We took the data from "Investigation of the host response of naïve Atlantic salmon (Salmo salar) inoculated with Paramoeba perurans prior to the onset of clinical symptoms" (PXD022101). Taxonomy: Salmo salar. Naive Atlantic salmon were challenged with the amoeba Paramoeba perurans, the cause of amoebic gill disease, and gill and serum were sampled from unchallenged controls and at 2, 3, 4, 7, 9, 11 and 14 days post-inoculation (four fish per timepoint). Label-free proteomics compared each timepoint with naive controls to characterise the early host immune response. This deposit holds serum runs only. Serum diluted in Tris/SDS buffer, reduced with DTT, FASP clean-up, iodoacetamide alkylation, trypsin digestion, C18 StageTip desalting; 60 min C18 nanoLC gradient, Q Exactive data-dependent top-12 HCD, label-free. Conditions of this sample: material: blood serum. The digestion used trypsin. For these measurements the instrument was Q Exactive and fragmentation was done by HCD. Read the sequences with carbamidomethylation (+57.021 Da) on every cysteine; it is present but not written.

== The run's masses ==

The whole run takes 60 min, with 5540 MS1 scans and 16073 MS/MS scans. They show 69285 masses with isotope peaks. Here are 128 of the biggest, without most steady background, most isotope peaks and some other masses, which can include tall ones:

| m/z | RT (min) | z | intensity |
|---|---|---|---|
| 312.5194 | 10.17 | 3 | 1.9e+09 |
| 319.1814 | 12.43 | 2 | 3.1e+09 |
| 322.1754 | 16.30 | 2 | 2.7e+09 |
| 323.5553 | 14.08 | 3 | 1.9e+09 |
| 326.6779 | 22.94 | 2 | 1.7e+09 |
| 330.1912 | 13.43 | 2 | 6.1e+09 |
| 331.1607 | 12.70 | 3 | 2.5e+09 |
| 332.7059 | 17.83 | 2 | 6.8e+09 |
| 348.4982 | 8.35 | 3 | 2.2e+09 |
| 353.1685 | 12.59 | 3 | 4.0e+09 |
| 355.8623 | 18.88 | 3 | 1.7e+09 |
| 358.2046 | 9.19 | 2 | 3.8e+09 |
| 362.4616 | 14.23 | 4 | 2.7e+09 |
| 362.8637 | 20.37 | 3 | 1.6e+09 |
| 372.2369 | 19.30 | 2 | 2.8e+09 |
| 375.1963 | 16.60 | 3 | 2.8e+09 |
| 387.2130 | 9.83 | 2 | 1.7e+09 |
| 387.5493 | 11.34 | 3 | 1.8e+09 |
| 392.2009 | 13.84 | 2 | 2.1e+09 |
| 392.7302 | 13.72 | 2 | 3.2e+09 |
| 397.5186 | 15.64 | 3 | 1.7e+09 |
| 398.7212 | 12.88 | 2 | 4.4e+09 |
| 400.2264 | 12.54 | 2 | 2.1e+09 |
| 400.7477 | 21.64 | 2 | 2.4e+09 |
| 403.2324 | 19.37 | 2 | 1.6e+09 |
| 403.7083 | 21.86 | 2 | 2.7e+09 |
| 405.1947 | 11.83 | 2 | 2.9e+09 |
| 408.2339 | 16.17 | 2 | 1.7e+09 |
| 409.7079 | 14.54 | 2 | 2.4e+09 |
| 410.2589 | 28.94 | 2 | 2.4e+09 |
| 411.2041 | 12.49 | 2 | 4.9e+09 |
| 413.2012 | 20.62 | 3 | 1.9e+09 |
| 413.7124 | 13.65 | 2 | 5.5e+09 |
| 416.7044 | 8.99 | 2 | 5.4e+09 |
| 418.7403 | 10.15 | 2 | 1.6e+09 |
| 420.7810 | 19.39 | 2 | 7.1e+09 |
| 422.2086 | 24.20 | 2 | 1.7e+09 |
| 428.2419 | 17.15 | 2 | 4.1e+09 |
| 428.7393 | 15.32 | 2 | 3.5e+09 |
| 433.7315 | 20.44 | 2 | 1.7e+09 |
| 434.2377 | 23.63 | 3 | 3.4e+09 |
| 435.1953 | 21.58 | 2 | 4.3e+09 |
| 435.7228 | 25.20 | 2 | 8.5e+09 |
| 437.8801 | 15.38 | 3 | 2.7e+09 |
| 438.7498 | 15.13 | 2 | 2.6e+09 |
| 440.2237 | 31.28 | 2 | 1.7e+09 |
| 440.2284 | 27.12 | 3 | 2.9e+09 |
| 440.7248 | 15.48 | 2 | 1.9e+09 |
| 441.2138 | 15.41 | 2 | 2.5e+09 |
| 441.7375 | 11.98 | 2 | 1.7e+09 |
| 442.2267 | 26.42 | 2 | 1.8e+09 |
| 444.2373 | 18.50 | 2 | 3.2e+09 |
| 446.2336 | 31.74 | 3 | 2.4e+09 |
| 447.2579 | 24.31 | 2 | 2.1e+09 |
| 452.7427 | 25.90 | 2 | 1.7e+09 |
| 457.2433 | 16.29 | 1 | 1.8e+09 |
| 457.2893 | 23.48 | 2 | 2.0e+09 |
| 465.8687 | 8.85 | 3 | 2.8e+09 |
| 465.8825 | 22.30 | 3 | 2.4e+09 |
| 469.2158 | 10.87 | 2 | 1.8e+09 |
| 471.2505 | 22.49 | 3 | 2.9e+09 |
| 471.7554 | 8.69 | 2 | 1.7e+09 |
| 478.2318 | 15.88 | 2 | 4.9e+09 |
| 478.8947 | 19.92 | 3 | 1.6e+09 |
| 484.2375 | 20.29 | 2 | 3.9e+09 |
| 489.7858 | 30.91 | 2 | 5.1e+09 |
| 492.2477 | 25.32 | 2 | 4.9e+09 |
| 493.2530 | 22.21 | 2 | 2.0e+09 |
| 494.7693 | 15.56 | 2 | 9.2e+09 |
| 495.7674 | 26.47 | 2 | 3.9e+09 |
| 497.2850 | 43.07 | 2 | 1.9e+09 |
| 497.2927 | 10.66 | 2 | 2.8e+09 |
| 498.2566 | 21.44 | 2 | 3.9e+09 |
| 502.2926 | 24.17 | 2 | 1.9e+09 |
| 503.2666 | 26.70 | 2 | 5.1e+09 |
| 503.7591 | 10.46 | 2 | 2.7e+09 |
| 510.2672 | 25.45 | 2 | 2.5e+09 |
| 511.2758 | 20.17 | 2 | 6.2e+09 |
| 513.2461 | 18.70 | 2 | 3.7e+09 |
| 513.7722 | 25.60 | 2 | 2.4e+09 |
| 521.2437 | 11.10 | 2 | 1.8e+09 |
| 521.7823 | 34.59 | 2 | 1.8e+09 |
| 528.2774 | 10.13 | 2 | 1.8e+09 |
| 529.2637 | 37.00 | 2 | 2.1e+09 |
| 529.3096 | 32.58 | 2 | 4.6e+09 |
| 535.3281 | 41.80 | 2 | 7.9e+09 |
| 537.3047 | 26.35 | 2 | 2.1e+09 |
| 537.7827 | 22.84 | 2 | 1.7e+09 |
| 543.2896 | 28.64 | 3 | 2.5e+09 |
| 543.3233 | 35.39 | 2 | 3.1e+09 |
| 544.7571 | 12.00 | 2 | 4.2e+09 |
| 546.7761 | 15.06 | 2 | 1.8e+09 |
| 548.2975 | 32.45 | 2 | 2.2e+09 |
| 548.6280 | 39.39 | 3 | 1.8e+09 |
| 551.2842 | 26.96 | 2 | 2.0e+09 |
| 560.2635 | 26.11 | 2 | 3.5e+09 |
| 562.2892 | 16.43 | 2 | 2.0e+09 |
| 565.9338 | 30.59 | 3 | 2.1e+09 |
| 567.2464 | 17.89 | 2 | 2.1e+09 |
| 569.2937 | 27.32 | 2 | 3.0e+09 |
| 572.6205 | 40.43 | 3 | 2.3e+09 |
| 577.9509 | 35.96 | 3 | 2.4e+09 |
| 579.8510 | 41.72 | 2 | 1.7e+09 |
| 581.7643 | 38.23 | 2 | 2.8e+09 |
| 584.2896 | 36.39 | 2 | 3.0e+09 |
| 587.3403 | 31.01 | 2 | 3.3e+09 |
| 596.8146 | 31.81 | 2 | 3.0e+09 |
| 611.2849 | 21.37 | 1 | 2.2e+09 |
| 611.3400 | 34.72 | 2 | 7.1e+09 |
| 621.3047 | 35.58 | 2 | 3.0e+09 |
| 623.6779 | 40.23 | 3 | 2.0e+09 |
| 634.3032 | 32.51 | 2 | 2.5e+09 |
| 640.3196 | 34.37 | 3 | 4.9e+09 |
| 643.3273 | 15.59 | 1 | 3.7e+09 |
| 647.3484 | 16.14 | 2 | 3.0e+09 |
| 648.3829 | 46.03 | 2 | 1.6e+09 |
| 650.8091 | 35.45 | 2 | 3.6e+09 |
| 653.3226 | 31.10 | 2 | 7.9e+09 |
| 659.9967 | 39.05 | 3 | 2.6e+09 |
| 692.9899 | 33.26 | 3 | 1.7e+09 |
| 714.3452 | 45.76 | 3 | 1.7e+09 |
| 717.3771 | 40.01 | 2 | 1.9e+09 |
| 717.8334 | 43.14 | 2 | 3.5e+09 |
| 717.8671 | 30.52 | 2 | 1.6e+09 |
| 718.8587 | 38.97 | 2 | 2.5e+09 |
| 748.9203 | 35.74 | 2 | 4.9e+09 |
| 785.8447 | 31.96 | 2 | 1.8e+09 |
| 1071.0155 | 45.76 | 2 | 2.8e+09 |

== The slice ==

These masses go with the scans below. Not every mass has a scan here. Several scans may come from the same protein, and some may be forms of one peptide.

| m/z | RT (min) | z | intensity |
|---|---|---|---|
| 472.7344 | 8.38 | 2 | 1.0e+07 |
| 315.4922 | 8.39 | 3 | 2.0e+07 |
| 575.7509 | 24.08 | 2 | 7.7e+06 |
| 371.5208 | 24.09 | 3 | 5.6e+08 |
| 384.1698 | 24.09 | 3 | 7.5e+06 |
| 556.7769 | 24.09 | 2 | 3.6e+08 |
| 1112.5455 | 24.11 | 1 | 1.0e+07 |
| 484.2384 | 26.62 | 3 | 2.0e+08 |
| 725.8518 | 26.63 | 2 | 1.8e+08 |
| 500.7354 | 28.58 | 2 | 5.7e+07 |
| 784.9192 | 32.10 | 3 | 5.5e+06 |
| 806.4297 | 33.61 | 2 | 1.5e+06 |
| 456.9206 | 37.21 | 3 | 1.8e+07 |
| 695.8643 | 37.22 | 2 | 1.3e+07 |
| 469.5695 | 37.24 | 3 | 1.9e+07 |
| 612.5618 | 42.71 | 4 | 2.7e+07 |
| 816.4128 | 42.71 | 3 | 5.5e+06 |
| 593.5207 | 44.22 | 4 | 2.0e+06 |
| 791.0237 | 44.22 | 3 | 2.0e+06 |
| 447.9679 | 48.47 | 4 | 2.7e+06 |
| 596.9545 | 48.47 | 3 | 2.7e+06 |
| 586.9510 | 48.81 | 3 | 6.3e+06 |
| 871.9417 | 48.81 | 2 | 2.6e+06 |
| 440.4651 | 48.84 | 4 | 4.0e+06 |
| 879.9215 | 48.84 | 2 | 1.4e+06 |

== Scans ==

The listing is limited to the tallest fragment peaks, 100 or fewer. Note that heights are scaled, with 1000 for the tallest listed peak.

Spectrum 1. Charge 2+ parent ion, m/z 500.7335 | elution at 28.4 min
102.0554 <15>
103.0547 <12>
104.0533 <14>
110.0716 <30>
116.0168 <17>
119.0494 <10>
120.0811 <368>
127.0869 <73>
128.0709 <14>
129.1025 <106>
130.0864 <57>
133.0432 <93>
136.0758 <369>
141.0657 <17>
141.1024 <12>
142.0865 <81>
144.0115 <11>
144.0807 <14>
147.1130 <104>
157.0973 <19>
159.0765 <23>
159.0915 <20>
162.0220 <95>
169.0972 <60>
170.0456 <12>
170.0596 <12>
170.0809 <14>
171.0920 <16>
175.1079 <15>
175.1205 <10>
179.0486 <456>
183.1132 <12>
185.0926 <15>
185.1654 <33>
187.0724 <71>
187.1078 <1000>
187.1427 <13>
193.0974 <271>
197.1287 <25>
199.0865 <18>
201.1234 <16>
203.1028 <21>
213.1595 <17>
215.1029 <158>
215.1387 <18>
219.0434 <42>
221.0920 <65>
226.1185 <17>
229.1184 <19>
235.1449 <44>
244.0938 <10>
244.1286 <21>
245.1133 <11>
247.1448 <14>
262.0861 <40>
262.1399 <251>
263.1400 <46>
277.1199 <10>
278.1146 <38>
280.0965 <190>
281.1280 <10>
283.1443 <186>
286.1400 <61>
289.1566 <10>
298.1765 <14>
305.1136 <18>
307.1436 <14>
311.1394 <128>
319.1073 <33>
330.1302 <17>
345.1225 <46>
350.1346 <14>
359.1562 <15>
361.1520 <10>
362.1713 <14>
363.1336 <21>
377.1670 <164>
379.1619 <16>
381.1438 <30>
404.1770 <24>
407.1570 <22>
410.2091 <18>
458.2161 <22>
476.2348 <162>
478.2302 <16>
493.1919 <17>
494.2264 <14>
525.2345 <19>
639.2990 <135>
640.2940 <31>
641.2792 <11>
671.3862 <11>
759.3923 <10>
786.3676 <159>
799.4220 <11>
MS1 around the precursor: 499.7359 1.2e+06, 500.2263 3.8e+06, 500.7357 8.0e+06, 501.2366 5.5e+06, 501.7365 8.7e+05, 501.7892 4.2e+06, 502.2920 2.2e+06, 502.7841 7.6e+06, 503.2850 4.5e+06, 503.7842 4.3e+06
First choice: DVFYVDDK (secure, 99%)
Matched peaks: 147.11 = y1; 262.14 = y2; 377.17 = y3; 476.23 = y4; 639.30 = y5; 786.37 = y6; 215.10 = b2; 362.17 = b3; 525.23 = b4; 129.10 = y1-H2O; 130.09 = y1-NH3; 244.13 = y2-H2O; 245.11 = y2-NH3; 359.16 = y3-H2O; 187.11 = a2; 235.14 = internal YV-CO; 247.14 = internal VF; 263.14 = internal YV; 283.14 = internal FY-CO; 311.14 = internal FY; 330.13 = internal VDD; 410.21 = internal VFY; 493.19 = internal YVDD; 120.08 = immonium F; 136.08 = immonium Y

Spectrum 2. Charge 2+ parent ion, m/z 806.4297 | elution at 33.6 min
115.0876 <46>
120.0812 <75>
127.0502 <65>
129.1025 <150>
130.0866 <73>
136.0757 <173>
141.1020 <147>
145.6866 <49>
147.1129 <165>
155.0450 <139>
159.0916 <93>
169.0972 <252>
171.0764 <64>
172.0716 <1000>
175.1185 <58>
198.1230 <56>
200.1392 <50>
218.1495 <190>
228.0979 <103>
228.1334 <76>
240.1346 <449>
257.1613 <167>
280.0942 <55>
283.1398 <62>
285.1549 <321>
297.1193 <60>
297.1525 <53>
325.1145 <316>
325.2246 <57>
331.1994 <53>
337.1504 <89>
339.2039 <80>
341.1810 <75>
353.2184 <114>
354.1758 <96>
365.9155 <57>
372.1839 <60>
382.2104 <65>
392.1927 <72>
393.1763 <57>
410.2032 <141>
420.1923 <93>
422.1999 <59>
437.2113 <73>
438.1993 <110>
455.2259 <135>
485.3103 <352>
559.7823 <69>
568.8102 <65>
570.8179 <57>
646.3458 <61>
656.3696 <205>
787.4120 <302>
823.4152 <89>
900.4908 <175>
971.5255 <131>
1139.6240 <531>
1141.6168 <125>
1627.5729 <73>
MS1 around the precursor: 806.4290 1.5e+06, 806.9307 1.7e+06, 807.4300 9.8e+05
First choice: GNLSTPAAIMGNPAVAK (secure, 99%)
Matched peaks: 147.11 = y1; 218.15 = y2; 485.31 = y5; 656.37 = y7; 787.41 = y8; 900.49 = y9; 971.53 = y10; 1139.62 = y12; 172.07 = b2; 285.15 = b3; 372.18 = b4; 129.10 = y1-H2O; 130.09 = y1-NH3; 200.14 = y2-H2O; 155.05 = b2-NH3; 354.18 = b4-H2O; 455.23 = b5-H2O; 257.16 = a3; 141.10 = internal PA-CO; 169.10 = internal PA; 228.13 = internal NL; 240.13 = internal PAA; 283.14 = internal NPA; 339.20 = internal PAVA; 341.18 = internal TPAA; 353.22 = internal PAAI; 382.21 = internal NPAV

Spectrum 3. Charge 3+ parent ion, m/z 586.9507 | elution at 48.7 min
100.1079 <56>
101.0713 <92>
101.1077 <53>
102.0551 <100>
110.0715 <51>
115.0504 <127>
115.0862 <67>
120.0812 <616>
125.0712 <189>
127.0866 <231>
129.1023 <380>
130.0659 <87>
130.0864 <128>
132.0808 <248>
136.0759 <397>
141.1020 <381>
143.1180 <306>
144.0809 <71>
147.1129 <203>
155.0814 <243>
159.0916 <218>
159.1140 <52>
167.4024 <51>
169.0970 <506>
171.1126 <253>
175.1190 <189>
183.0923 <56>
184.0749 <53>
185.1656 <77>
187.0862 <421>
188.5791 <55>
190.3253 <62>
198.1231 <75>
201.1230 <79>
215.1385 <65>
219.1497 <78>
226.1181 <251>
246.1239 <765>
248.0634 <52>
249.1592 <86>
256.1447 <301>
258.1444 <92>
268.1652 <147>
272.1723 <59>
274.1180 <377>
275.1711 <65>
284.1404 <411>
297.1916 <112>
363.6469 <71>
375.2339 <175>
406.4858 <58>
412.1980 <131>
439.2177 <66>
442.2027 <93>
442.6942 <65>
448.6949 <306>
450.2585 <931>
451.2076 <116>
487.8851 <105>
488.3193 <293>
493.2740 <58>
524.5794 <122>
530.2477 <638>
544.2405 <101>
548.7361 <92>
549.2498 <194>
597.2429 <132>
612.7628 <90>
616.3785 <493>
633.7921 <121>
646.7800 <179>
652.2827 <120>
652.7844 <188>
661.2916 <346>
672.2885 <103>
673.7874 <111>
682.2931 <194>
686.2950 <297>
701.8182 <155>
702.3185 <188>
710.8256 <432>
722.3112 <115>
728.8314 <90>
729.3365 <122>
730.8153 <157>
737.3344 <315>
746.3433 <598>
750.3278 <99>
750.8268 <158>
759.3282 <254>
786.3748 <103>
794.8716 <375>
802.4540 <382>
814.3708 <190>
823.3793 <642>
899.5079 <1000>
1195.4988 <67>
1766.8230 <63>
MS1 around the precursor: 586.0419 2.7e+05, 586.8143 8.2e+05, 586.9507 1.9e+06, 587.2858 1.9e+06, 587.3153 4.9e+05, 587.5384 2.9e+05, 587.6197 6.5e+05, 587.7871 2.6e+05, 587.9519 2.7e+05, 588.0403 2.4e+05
First choice: LGPAVFSADIQEAFQK, carrying a calcium ion in place of two protons (+37.947 Da) at an undetermined site (probable, 90%)
Matched peaks: 147.11 = y1; 275.17 = y2; 493.27 = y4; 451.21 = y7++; 544.24 = y9++; 661.29 = y11++; 710.83 = y12++; 746.34 = y13++; 794.87 = y14++; 530.25 = y14+++; 823.38 = y15++; 171.11 = b2; 268.17 = b3; 129.10 = y1-H2O; 130.09 = y1-NH3; 258.14 = y2-NH3; 442.20 = y7-H2O++; 442.69 = y7-NH3++; 652.28 = y11-H2O++; 701.82 = y12-H2O++; 737.33 = y13-H2O++; 814.37 = y15-H2O++; 143.12 = a2; 226.12 = internal GPA; 101.07 = immonium Q; 101.11 = immonium K; 120.08 = immonium F; 652.78 = y11-H2O++ iso1; 702.32 = y12-H2O++ iso1

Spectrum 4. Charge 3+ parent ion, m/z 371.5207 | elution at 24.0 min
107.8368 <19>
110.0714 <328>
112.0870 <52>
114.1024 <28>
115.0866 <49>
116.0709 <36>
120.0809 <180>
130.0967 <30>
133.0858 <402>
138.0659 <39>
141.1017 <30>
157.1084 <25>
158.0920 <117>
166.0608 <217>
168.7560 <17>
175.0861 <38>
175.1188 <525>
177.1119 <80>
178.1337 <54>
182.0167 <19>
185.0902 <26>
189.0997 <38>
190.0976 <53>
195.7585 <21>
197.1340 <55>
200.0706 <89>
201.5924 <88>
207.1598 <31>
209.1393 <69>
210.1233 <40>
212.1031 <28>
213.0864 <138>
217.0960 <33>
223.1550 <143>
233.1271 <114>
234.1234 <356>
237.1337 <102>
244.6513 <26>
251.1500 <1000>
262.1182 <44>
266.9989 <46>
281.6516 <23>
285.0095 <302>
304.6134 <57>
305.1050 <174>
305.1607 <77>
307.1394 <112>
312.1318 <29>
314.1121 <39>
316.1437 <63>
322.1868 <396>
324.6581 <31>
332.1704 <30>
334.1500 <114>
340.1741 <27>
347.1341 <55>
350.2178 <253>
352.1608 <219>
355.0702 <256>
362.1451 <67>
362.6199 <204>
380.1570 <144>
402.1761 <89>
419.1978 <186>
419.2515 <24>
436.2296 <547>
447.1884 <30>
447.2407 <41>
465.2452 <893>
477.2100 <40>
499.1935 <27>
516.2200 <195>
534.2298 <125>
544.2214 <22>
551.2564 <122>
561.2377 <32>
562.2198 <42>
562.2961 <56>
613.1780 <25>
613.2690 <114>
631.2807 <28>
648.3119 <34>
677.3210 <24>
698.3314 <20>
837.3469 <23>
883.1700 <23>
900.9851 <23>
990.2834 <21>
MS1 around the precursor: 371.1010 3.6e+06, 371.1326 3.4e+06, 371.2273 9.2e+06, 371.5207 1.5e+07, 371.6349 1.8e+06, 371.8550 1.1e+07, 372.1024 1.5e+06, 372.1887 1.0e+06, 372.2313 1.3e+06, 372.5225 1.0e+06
First choice: LHVDPDNFR (secure, 99%)
Matched peaks: 175.12 = y1; 322.19 = y2; 436.23 = y3; 551.26 = y4; 648.31 = y5; 324.66 = y5++; 251.15 = b2; 350.22 = b3; 465.25 = b4; 233.13 = b4++; 562.30 = b5; 281.65 = b5++; 677.32 = b6; 157.11 = y1-H2O; 158.09 = y1-NH3; 305.16 = y2-NH3; 534.23 = y4-NH3; 631.28 = y5-NH3; 316.14 = y5-NH3++; 223.16 = a2; 185.09 = internal DP-CO; 209.14 = internal HV-CO; 213.09 = internal DP; 234.12 = internal NF-CO; 237.13 = internal HV; 262.12 = internal NF; 352.16 = internal HVD; 110.07 = immonium H; 112.09 = immonium R-NH3; 120.08 = immonium F

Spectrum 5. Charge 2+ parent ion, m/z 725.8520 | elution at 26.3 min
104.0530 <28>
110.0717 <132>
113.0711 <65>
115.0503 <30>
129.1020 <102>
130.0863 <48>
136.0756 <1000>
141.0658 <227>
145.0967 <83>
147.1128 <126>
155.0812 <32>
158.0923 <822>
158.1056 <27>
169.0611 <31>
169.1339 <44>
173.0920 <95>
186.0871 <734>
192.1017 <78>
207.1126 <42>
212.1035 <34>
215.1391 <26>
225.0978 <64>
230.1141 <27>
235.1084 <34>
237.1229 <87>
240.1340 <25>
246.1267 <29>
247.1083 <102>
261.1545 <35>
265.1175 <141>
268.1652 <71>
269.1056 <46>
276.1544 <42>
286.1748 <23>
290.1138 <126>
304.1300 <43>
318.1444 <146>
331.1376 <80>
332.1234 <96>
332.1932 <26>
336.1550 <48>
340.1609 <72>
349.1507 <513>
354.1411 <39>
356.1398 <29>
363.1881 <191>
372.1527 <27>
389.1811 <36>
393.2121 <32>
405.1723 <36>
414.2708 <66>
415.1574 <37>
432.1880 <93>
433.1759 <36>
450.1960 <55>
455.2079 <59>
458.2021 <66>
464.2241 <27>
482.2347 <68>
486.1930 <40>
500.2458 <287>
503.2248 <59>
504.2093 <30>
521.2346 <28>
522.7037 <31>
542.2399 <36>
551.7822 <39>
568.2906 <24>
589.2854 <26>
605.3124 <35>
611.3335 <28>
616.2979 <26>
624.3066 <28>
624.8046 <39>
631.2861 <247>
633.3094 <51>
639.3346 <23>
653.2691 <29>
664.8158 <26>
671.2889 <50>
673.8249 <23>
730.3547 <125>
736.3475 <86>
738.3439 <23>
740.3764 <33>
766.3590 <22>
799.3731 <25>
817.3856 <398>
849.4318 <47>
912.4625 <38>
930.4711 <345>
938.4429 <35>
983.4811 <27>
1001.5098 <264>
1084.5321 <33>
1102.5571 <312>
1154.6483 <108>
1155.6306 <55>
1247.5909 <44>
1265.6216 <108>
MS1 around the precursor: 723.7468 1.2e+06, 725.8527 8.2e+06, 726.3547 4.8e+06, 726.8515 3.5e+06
First choice: NAYTALSVMHSEK (secure, 99%)
Matched peaks: 147.11 = y1; 276.15 = y2; 363.19 = y3; 500.25 = y4; 631.29 = y5; 730.35 = y6; 817.39 = y7; 930.47 = y8; 1001.51 = y9; 1102.56 = y10; 551.78 = y10++; 1265.62 = y11; 633.31 = y11++; 186.09 = b2; 349.15 = b3; 450.20 = b4; 521.23 = b5; 129.10 = y1-H2O; 130.09 = y1-NH3; 482.23 = y4-H2O; 799.37 = y7-H2O; 912.46 = y8-H2O; 624.31 = y11-H2O++; 624.80 = y11-NH3++; 169.06 = b2-NH3; 331.14 = b3-H2O; 332.12 = b3-NH3; 432.19 = b4-H2O; 433.18 = b4-NH3; 503.22 = b5-H2O; 504.21 = b5-NH3; 158.09 = a2; 145.10 = internal TA-CO; 155.08 = internal TA-H2O; 173.09 = internal TA; 207.11 = internal AY-CO; 225.10 = internal HS; 235.11 = internal AY; 237.12 = internal YT-CO; 247.11 = internal YT-H2O; 265.12 = internal YT; 268.17 = internal TAL-H2O; 269.11 = internal MH; 286.17 = internal TAL; 318.14 = internal AYT-H2O; 336.16 = internal AYT; 354.14 = internal HSE; 356.14 = internal MHS; 455.21 = internal SVMH; 104.05 = immonium M; 110.07 = immonium H; 136.08 = immonium Y

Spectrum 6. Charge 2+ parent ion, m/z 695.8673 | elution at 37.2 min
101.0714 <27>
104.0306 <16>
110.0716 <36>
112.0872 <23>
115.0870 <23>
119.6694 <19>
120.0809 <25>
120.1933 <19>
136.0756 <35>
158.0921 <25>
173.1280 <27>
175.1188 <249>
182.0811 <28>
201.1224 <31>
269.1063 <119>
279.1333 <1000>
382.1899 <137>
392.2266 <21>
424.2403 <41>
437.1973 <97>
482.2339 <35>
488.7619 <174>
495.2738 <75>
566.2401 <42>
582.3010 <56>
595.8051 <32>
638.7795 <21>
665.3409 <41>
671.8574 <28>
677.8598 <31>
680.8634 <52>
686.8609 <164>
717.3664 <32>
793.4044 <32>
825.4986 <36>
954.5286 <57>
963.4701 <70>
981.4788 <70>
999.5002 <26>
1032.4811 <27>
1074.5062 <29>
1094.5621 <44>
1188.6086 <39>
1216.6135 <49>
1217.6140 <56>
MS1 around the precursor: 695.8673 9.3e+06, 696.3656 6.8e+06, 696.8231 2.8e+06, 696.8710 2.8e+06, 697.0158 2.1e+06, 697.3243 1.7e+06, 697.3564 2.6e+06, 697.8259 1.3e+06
First choice: ISVDEIGPQALAR + a sodium ion in place of a proton (+21.982 Da) (site open) (uncertain, 40%)
Matched peaks: 175.12 = y1; 825.50 = y8; 954.53 = y9; 595.81 = y11++; 201.12 = b2; 437.20 = b4; 566.24 = b5; 1032.48 = b10; 1216.61 = b12; 158.09 = y1-NH3; 1074.51 = y10-NH3; 173.13 = a2; 686.86 = precursor-H2O++; 101.07 = immonium Q; 112.09 = immonium R-NH3; 1217.61 = b12 iso1

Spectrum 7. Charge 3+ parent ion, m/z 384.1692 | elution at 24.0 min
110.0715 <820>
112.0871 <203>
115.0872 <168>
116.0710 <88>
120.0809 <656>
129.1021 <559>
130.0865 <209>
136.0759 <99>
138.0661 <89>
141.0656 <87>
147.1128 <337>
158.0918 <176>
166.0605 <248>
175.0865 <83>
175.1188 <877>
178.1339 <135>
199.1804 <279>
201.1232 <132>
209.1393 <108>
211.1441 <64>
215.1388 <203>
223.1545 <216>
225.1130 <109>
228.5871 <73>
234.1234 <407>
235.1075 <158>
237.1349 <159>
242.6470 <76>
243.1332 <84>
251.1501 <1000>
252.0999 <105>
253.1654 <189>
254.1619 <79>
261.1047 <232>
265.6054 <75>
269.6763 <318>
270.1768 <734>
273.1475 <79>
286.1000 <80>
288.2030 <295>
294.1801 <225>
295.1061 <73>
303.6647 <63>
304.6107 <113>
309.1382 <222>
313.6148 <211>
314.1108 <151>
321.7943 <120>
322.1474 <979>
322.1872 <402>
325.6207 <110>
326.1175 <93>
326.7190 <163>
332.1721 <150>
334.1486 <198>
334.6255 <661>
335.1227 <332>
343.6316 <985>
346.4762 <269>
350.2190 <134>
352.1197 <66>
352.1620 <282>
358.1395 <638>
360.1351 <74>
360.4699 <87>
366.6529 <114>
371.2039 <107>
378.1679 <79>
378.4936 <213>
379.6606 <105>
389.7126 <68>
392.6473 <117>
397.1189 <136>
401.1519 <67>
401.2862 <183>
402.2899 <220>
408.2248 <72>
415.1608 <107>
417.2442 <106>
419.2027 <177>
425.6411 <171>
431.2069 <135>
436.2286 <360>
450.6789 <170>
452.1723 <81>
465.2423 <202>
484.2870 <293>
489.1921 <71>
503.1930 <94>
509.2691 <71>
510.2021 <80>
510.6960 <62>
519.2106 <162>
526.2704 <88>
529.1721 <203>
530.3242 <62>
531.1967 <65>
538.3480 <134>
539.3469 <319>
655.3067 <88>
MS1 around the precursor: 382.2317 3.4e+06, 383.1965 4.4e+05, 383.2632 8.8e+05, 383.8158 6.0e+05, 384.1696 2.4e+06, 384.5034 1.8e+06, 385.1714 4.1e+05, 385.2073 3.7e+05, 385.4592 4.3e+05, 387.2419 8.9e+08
Against scan 4, the neutral mass is about 37.95 Da heavier. Recurring here: that scan's b2, b3, b4, y1, y2 and y3. Shifted by that mass, divided by the ion's charge: that scan's y5++ to 343.63.
First choice: LHVDPDNFR, carrying a calcium ion in place of two protons (+37.947 Da) at an undetermined site (probable, 90%)
Matched peaks: 175.12 = y1; 322.19 = y2; 436.23 = y3; 295.11 = y4++; 343.63 = y5++; 450.68 = y7++; 519.21 = y8++; 346.48 = y8+++; 251.15 = b2; 350.22 = b3; 465.24 = b4; 358.14 = b6++; 415.16 = b7++; 158.09 = y1-NH3; 419.20 = y3-NH3; 286.10 = y4-H2O++; 334.63 = y5-H2O++; 335.12 = y5-NH3++; 510.20 = y8-H2O++; 510.70 = y8-NH3++; 223.15 = a2; 378.17 = precursor-H2O+++; 378.49 = precursor-NH3+++; 209.14 = internal HV-CO; 237.13 = internal HV; 352.16 = internal HVD; 110.07 = immonium H; 112.09 = immonium R-NH3; 120.08 = immonium F

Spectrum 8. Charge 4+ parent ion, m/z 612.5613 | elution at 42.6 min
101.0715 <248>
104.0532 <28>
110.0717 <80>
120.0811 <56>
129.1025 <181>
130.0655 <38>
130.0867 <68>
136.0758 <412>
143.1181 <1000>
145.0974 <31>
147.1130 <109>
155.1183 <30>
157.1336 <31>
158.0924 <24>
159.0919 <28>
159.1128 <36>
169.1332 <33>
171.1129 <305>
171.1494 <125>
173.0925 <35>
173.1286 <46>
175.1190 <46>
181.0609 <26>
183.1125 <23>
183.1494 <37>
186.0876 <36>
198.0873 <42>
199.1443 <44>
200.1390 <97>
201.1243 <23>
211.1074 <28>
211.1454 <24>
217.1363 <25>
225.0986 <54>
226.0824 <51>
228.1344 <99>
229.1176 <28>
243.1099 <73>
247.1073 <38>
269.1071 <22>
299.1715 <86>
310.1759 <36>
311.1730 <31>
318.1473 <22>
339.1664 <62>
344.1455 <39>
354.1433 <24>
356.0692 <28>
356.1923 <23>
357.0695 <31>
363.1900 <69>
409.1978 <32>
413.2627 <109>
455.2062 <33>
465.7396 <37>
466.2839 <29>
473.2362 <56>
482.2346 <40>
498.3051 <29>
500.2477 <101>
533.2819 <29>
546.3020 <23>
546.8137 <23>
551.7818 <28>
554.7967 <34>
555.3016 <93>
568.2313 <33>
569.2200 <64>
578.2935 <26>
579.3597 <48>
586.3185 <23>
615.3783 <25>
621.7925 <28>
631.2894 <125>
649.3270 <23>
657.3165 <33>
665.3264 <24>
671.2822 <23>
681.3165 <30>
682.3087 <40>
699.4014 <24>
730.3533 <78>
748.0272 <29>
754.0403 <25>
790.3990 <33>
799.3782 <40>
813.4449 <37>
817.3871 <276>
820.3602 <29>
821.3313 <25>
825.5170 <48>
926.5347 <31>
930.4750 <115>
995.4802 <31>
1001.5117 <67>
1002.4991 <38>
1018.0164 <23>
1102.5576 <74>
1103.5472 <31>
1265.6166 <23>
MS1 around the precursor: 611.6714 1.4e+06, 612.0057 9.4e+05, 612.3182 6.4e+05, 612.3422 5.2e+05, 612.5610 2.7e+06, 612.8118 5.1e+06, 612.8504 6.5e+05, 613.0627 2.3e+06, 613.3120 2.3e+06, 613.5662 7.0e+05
Relative to scan 5, this peptide measures about 996.53 Da heavier. The peaks in common include that scan's y5, y6, y7, y8, y9, y10, y10++ and y11.
First choice: AVQNLDDIKNAYTALSVMHSEK (secure, 99%)
Matched peaks: 147.11 = y1; 363.19 = y3; 500.25 = y4; 631.29 = y5; 730.35 = y6; 817.39 = y7; 409.20 = y7++; 930.48 = y8; 465.74 = y8++; 1001.51 = y9; 1102.56 = y10; 551.78 = y10++; 1265.62 = y11; 1018.02 = y18++; 171.11 = b2; 299.17 = b3; 129.10 = y1-H2O; 130.09 = y1-NH3; 173.09 = y3-H2O++; 482.23 = y4-H2O; 799.38 = y7-H2O; 143.12 = a2; 158.09 = internal NA-CO; 173.13 = internal LS-CO; 183.11 = internal LS-H2O; 186.09 = internal NA; 200.14 = internal VQ-CO; 201.12 = internal LS; 225.10 = internal HS; 228.13 = internal VQ; 229.12 = internal LD; 243.11 = internal QN; 269.11 = internal MH; 318.15 = internal SVM; 344.15 = internal LDD; 354.14 = internal HSE; 356.19 = internal QNL; 455.21 = internal SVMH; 101.07 = immonium Q; 104.05 = immonium M; 110.07 = immonium H; 136.08 = immonium Y

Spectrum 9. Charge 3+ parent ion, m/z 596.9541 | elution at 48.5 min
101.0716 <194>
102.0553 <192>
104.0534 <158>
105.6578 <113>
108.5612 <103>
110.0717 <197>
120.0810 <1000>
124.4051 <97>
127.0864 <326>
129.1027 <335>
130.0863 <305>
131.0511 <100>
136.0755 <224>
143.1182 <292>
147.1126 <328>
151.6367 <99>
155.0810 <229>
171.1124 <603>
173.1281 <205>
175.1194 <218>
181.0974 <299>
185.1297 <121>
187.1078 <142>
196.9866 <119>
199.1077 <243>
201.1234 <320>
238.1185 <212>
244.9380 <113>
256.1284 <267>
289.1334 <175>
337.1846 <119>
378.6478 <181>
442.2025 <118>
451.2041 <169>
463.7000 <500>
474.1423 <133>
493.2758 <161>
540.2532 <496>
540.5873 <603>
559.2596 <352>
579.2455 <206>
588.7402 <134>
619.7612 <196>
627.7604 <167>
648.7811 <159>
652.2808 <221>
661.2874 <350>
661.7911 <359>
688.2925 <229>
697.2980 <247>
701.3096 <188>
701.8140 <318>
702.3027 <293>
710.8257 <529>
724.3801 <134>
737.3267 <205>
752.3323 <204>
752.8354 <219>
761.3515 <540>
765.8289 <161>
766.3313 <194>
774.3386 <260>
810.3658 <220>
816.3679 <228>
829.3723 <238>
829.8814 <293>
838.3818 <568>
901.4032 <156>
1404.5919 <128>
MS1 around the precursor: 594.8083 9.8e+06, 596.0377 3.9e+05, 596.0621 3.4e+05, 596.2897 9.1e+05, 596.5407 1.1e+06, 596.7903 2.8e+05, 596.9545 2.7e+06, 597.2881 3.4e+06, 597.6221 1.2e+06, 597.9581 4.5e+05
First choice: LGPTVFSADIQEAFQK, carrying a calcium ion in place of two protons (+37.947 Da) at an undetermined site (probable, 90%)
Matched peaks: 147.11 = y1; 493.28 = y4; 901.40 = y7; 451.20 = y7++; 661.29 = y11++; 710.83 = y12++; 761.35 = y13++; 540.25 = y14+++; 838.38 = y15++; 559.26 = y15+++; 171.11 = b2; 129.10 = y1-H2O; 130.09 = y1-NH3; 442.20 = y7-H2O++; 579.25 = y10-NH3++; 652.28 = y11-H2O++; 701.81 = y12-H2O++; 702.30 = y12-NH3++; 752.33 = y13-H2O++; 752.84 = y13-NH3++; 829.37 = y15-H2O++; 829.88 = y15-NH3++; 143.12 = a2; 127.09 = internal GP-CO; 155.08 = internal GP; 173.13 = internal TV-CO; 181.10 = internal PT-H2O; 199.11 = internal PT; 201.12 = internal TV; 238.12 = internal GPT-H2O; 256.13 = internal GPT; 101.07 = immonium Q; 120.08 = immonium F; 540.59 = y14+++ iso1; 661.79 = y11++ iso1

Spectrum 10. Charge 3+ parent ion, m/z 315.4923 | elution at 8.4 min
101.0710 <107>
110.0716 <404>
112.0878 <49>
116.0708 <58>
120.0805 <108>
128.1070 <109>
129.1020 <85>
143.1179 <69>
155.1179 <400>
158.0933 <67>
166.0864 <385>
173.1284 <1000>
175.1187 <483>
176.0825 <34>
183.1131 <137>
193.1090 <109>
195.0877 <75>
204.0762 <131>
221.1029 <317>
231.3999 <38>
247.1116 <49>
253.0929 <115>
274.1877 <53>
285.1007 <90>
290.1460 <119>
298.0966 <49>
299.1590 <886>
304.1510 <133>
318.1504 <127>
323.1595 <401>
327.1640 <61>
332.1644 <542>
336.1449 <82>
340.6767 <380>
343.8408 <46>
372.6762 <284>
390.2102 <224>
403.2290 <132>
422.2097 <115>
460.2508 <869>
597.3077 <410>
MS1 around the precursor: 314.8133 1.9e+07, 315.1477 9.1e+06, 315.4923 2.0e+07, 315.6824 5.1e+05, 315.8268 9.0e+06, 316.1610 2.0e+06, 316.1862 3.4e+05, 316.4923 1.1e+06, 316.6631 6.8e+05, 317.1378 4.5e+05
First choice: TVM(+15.99)HGLDR (secure, 99%)
Matched peaks: 175.12 = y1; 290.15 = y2; 403.23 = y3; 460.25 = y4; 597.31 = y5; 299.16 = y5++; 372.68 = y6++; 422.21 = y7++; 158.09 = y1-NH3; 340.68 = y6-CH4SO++; 390.21 = y7-CH4SO++; 183.11 = b2-H2O; 173.13 = a2; 195.09 = internal HG; 247.11 = internal VM(+15.99); 285.10 = internal M(+15.99)H; 110.07 = immonium H; 112.09 = immonium R-NH3

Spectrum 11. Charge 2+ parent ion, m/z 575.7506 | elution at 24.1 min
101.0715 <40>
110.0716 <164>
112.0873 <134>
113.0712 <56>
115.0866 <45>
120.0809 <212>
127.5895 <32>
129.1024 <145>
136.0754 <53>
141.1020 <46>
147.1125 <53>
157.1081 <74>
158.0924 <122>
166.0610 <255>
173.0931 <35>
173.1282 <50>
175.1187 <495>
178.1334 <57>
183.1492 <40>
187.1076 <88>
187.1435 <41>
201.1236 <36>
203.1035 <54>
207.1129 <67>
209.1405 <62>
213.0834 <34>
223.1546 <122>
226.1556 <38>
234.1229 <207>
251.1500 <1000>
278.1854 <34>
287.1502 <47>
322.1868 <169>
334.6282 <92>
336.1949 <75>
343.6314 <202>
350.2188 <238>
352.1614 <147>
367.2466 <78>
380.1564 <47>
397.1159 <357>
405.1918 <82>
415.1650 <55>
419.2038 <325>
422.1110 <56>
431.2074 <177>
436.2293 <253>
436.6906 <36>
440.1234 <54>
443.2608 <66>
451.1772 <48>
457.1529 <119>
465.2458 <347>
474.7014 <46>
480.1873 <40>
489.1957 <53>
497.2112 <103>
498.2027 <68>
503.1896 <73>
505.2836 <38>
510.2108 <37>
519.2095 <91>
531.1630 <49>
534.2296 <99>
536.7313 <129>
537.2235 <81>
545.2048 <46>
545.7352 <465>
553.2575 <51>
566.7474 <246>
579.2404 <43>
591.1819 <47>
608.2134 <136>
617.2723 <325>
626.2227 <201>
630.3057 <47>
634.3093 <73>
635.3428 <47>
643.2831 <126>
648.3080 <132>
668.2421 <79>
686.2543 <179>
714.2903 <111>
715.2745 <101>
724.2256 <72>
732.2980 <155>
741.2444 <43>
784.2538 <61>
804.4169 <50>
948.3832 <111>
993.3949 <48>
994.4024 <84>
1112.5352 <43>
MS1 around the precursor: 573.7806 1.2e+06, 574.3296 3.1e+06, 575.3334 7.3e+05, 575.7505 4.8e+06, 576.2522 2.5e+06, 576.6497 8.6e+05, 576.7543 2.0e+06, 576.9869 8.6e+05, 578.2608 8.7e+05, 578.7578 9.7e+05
The same neutral mass as scan 7, at another charge and at about the same time. Shared peaks include scan 7's b3, b4, b7++, y1, y2, y3, y5++ and y8++.
First choice: LHVDPDNFR + a calcium ion in place of two protons (+37.947 Da) (site open) (probable, 90%)
Matched peaks: 175.12 = y1; 322.19 = y2; 436.23 = y3; 686.25 = y5; 343.63 = y5++; 519.21 = y8++; 251.15 = b2; 350.22 = b3; 465.25 = b4; 715.27 = b6; 415.17 = b7++; 157.11 = y1-H2O; 158.09 = y1-NH3; 419.20 = y3-NH3; 668.24 = y5-H2O; 334.63 = y5-H2O++; 784.25 = y6-NH3; 223.15 = a2; 566.75 = precursor-H2O++; 352.16 = internal HVD; 110.07 = immonium H; 112.09 = immonium R-NH3; 120.08 = immonium F

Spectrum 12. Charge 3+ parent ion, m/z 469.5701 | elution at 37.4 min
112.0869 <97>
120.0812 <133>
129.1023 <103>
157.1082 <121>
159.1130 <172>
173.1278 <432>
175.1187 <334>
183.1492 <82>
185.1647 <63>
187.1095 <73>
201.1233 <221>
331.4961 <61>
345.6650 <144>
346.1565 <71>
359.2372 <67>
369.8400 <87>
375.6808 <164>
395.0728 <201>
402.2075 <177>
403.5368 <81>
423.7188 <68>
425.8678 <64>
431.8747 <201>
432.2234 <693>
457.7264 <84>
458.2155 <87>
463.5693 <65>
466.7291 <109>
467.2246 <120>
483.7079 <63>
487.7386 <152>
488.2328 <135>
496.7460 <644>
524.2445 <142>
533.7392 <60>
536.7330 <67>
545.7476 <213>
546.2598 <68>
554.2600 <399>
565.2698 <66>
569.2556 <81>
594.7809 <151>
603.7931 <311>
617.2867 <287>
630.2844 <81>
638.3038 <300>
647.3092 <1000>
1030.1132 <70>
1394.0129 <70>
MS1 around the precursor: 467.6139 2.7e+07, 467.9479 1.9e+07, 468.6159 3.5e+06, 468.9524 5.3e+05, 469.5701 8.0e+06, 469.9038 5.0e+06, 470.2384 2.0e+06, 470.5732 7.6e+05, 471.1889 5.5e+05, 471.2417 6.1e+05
First choice: unassigned

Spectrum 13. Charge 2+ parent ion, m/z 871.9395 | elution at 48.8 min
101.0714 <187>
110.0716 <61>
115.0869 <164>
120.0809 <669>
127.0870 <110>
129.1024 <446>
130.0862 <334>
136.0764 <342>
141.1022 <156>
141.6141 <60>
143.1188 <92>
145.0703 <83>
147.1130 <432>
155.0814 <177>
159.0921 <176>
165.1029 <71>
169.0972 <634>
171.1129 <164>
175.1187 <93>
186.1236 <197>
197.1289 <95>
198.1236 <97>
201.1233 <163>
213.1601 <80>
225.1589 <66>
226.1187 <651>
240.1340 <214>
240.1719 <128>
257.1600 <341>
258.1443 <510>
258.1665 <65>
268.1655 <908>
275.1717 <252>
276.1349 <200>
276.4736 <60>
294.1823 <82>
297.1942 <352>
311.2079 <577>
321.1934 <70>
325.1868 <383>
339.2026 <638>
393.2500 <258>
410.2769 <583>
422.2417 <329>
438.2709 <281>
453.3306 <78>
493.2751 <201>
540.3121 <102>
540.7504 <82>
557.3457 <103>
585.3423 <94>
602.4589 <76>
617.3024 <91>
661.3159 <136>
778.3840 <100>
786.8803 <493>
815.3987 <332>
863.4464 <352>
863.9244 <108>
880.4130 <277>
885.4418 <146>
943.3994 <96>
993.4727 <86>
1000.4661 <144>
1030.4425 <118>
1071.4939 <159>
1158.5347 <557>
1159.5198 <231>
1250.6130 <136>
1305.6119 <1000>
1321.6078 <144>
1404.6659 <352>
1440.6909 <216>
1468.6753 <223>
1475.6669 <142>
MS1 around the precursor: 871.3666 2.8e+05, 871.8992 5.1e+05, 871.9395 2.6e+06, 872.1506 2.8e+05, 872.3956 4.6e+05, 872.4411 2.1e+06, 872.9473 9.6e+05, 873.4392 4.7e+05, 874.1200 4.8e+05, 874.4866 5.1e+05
Relative to scan 3, the neutral mass is about 15.97 Da lighter. Recurring here: that scan's b2, b3, y1, y2 and y4. Moved by the same mass, divided by the ion's charge: that scan's y14++ to 786.88, y15++ to 815.40.
First choice: LGPAVFSADIQEAFQK and a sodium ion in place of a proton (+21.982 Da), position not fixed by the fragments (probable, 90%)
Matched peaks: 147.11 = y1; 275.17 = y2; 422.24 = y3; 493.28 = y4; 863.45 = y7; 1000.47 = y8; 1071.49 = y9; 1158.53 = y10; 1305.61 = y11; 1404.67 = y12; 786.88 = y14++; 815.40 = y15++; 171.11 = b2; 268.17 = b3; 339.20 = b4; 438.27 = b5; 585.34 = b6; 880.41 = b9; 1250.61 = b12; 129.10 = y1-H2O; 130.09 = y1-NH3; 257.16 = y2-H2O; 258.14 = y2-NH3; 778.38 = y14-NH3++; 321.19 = b4-H2O; 143.12 = a2; 240.17 = a3; 311.21 = a4; 410.28 = a5; 557.35 = a6; 127.09 = internal GP-CO; 141.10 = internal PA-CO; 155.08 = internal GP; 169.10 = internal PA; 226.12 = internal GPA; 276.13 = internal FQ; 325.19 = internal GPAV; 101.07 = immonium Q; 120.08 = immonium F

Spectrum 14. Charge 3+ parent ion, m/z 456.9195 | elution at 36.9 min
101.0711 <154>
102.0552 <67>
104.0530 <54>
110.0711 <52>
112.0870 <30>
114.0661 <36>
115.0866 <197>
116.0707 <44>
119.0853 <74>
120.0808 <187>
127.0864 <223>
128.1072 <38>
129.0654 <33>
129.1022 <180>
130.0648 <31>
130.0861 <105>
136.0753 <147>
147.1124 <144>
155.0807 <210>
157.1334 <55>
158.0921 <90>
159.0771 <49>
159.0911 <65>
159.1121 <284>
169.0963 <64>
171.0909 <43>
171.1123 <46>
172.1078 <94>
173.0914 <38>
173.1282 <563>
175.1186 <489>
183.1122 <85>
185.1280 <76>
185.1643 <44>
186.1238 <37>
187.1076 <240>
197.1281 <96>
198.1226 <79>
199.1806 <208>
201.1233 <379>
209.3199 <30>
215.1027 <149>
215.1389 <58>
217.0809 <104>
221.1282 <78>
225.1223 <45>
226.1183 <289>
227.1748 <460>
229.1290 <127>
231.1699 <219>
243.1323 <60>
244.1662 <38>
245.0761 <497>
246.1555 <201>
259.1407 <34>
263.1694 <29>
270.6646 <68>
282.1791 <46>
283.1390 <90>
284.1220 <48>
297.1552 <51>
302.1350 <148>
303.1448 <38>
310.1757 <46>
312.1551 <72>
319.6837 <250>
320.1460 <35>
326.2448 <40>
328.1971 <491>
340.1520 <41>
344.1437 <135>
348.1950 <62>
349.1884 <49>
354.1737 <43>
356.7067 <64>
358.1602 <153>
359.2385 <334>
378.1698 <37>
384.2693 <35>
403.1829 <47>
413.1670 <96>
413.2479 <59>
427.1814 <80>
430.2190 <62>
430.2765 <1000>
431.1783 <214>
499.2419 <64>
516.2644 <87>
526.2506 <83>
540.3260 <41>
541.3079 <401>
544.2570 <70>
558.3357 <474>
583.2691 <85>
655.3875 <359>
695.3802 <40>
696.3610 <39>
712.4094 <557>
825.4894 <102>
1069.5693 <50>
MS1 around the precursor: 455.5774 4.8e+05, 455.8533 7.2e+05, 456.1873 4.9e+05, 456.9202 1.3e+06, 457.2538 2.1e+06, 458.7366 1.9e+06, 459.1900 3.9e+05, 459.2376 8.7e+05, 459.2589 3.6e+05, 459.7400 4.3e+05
First choice: ISVDEIGPQALAR (secure, 99%)
Matched peaks: 175.12 = y1; 246.16 = y2; 359.24 = y3; 430.28 = y4; 558.34 = y5; 655.39 = y6; 328.20 = y6++; 712.41 = y7; 356.71 = y7++; 825.49 = y8; 413.25 = y8++; 1069.57 = y10; 201.12 = b2; 544.26 = b5; 158.09 = y1-NH3; 229.13 = y2-NH3; 541.31 = y5-NH3; 319.68 = y6-NH3++; 695.38 = y7-NH3; 348.20 = y7-NH3++; 183.11 = b2-H2O; 282.18 = b3-H2O; 526.25 = b5-H2O; 696.36 = b7-H2O; 173.13 = a2; 516.26 = a5; 127.09 = internal GP-CO; 155.08 = internal GP; 157.13 = internal AL-CO; 159.11 = internal SV-CO; 169.10 = internal SV-H2O; 171.11 = internal IG; 185.13 = internal AL; 187.11 = internal SV; 198.12 = internal PQ-CO; 215.10 = internal VD; 215.14 = internal EI-CO; 217.08 = internal DE-CO; 225.12 = internal EI-H2O; 226.12 = internal PQ; 243.13 = internal EI; 245.08 = internal DE; 283.14 = internal GPQ; 284.12 = internal SVD-H2O; 297.16 = internal PQA; 302.14 = internal SVD; 340.15 = internal DEI-H2O; 344.14 = internal VDE; 354.17 = internal GPQA; 358.16 = internal DEI; 431.18 = internal SVDE; 101.07 = immonium Q; 102.06 = immonium E; 112.09 = immonium R-NH3

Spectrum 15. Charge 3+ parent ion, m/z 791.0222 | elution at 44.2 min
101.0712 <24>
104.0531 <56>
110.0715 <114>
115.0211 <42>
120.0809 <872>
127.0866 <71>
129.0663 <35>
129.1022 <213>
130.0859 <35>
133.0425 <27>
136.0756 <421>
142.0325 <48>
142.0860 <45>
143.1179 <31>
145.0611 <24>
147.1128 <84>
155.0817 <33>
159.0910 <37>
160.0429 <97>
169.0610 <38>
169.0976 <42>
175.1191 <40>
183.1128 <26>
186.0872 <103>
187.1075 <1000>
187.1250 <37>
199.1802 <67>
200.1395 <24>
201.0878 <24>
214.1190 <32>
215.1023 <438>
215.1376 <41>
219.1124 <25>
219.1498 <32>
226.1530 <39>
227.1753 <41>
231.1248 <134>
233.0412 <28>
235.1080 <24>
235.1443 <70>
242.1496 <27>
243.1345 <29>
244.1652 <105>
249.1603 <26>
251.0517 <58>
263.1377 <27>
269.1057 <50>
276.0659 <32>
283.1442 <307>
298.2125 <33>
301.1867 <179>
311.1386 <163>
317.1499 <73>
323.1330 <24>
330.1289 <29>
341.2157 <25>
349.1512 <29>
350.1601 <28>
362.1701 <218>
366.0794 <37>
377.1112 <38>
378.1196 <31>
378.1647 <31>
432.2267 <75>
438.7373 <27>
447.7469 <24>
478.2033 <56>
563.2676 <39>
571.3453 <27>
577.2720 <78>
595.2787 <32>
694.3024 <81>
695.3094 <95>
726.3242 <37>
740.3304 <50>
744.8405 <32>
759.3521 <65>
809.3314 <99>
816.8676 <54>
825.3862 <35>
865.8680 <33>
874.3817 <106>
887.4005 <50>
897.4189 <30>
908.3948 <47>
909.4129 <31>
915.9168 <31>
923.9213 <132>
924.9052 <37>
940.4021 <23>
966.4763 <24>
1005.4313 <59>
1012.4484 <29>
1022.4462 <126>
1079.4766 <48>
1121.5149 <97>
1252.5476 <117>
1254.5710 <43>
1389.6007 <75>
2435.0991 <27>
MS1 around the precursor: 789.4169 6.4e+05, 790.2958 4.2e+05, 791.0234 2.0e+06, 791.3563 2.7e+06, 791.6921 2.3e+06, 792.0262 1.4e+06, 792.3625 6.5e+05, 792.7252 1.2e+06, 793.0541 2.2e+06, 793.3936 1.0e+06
Against scan 1, this peptide measures about 1370.59 Da heavier. Recurring here: scan 1's b2, b3 and y1.
First choice: DVFYVDDKHMVNVDMMMGPK (secure, 99%)
Matched peaks: 147.11 = y1; 244.17 = y2; 301.19 = y3; 432.23 = y4; 563.27 = y5; 694.30 = y6; 809.33 = y7; 908.39 = y8; 1022.45 = y9; 1121.51 = y10; 1252.55 = y11; 1389.60 = y12; 695.31 = y12++; 759.35 = y13++; 816.87 = y14++; 874.38 = y15++; 923.92 = y16++; 215.10 = b2; 362.17 = b3; 129.10 = y1-H2O; 130.09 = y1-NH3; 226.15 = y2-H2O; 865.87 = y15-NH3++; 187.11 = a2; 127.09 = internal GP-CO; 155.08 = internal GP; 214.12 = internal VN; 235.14 = internal YV-CO; 263.14 = internal YV; 269.11 = internal HM; 283.14 = internal FY-CO; 311.14 = internal FY; 330.13 = internal VDD; 378.16 = internal YVD; 104.05 = immonium M; 110.07 = immonium H; 120.08 = immonium F; 136.08 = immonium Y

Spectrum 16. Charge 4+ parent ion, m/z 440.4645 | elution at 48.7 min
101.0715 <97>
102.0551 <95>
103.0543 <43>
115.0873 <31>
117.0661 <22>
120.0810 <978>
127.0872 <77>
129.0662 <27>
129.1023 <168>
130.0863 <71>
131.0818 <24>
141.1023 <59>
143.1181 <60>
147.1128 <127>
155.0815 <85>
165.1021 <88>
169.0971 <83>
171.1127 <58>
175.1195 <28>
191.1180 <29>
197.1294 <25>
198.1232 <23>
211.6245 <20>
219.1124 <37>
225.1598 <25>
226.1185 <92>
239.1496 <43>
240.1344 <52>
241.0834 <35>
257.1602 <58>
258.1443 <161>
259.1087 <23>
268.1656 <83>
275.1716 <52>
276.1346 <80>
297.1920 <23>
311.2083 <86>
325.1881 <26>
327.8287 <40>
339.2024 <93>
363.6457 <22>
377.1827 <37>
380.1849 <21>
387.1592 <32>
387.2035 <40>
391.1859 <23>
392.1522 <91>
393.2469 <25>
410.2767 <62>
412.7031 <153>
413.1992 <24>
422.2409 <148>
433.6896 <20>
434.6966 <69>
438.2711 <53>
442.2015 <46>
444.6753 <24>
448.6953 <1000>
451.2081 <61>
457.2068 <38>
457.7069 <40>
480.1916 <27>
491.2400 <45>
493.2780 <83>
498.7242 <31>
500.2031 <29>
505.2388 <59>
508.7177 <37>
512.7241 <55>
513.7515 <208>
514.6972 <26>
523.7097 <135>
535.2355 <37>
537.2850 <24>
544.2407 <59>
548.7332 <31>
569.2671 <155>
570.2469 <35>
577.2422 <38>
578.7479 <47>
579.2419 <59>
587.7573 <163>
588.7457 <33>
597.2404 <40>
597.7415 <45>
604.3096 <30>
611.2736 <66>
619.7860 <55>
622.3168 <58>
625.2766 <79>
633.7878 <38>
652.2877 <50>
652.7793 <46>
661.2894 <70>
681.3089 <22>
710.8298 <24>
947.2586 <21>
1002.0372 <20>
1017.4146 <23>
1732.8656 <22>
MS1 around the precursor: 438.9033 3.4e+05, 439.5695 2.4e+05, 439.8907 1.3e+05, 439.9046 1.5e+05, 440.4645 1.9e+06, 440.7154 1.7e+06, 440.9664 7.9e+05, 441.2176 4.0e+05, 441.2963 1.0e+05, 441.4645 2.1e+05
The same neutral mass as scan 3, in a different charge state and at about the same time. A modification may sit on another residue here, which would move the fragments between the two sites. Shared peaks include scan 3's b2, b3, y1, y2, y4, y9++, y11++ and y12++.
First choice: LGPAVFSADIQEAFQK, carrying a calcium ion in place of two protons (+37.947 Da) at an undetermined site (probable, 90%)
Matched peaks: 147.11 = y1; 275.17 = y2; 422.24 = y3; 211.62 = y3++; 493.28 = y4; 622.32 = y5; 508.72 = y8++; 544.24 = y9++; 587.76 = y10++; 661.29 = y11++; 710.83 = y12++; 171.11 = b2; 268.17 = b3; 339.20 = b4; 438.27 = b5; 129.10 = y1-H2O; 130.09 = y1-NH3; 257.16 = y2-H2O; 258.14 = y2-NH3; 604.31 = y5-H2O; 500.20 = y8-NH3++; 535.24 = y9-H2O++; 578.75 = y10-H2O++; 579.24 = y10-NH3++; 652.29 = y11-H2O++; 652.78 = y11-NH3++; 143.12 = a2; 311.21 = a4; 410.28 = a5; 226.12 = internal GPA; 325.19 = internal GPAV; 101.07 = immonium Q; 102.06 = immonium E; 120.08 = immonium F

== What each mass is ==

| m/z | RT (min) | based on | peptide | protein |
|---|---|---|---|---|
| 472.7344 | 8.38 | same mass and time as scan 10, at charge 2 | TVM(+15.99)HGLDR | hbb (or a close relative) |
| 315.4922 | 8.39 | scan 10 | TVM(+15.99)HGLDR | hbb (or a close relative) |
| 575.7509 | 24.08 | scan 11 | LHVDPDNFR, carrying a calcium ion in place of two protons (+37.947 Da) at an undetermined site | hbb (or a close relative) |
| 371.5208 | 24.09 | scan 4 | LHVDPDNFR | hbb (or a close relative) |
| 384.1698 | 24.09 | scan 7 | LHVDPDNFR and a calcium ion in place of two protons (+37.947 Da), position not fixed by the fragments | hbb (or a close relative) |
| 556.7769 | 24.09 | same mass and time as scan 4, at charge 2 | LHVDPDNFR | hbb (or a close relative) |
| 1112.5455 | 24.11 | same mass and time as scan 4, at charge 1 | LHVDPDNFR | hbb (or a close relative) |
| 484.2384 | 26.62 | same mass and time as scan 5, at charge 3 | NAYTALSVMHSEK | hbb (or a close relative) |
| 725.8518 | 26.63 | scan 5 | NAYTALSVMHSEK | hbb (or a close relative) |
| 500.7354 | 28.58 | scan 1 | DVFYVDDK | Alpha-2-antiplasmin isoform X1 (A0A1S3T0F6) |
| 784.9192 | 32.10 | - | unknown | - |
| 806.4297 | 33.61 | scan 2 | GNLSTPAAIMGNPAVAK | hbb (or a close relative) |
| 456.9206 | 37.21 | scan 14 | ISVDEIGPQALAR | hbb (or a close relative) |
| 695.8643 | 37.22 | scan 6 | ISVDEIGPQALAR + a sodium ion in place of a proton (+21.982 Da) (site open) (only a guess) | hbb (or a close relative), if the peptide is right |
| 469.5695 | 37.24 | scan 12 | unknown | - |
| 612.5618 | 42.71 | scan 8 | AVQNLDDIKNAYTALSVMHSEK | hbb (or a close relative) |
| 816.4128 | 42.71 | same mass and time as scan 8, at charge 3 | AVQNLDDIKNAYTALSVMHSEK | hbb (or a close relative) |
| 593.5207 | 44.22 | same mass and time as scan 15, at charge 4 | DVFYVDDKHMVNVDMMMGPK | Alpha-2-antiplasmin isoform X1 (A0A1S3T0F6) |
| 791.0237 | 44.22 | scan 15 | DVFYVDDKHMVNVDMMMGPK | Alpha-2-antiplasmin isoform X1 (A0A1S3T0F6) |
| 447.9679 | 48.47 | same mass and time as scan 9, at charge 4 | LGPTVFSADIQEAFQK with a calcium ion in place of two protons (+37.947 Da); the site is not settled | hbb (or a close relative) |
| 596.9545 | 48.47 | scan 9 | LGPTVFSADIQEAFQK with a calcium ion in place of two protons (+37.947 Da) (unlocalised) | hbb (or a close relative) |
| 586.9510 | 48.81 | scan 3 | LGPAVFSADIQEAFQK, carrying a calcium ion in place of two protons (+37.947 Da) at an undetermined site | a variant or close relative of hbb |
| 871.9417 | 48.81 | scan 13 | LGPAVFSADIQEAFQK and a sodium ion in place of a proton (+21.982 Da), position not fixed by the fragments | a variant or close relative of hbb |
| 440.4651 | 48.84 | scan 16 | LGPAVFSADIQEAFQK + a calcium ion in place of two protons (+37.947 Da) (site open) | a variant or close relative of hbb |
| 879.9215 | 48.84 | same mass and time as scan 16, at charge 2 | LGPAVFSADIQEAFQK + a calcium ion in place of two protons (+37.947 Da) (site open) | a variant or close relative of hbb |

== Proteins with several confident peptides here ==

- Scans 1 and 15: 2 peptides of Alpha-2-antiplasmin isoform X1 (LOC106612935, A0A1S3T0F6). These scans cover residues 305-324 of its 536 residues.
- Scans 2, 3, 4, 5, 7, 8, 9, 10, 11, 13, 14 and 16: 8 peptides of Hemoglobin subunit beta (hbb, Q91473) or of its close relatives. Scan 6 may belong here too.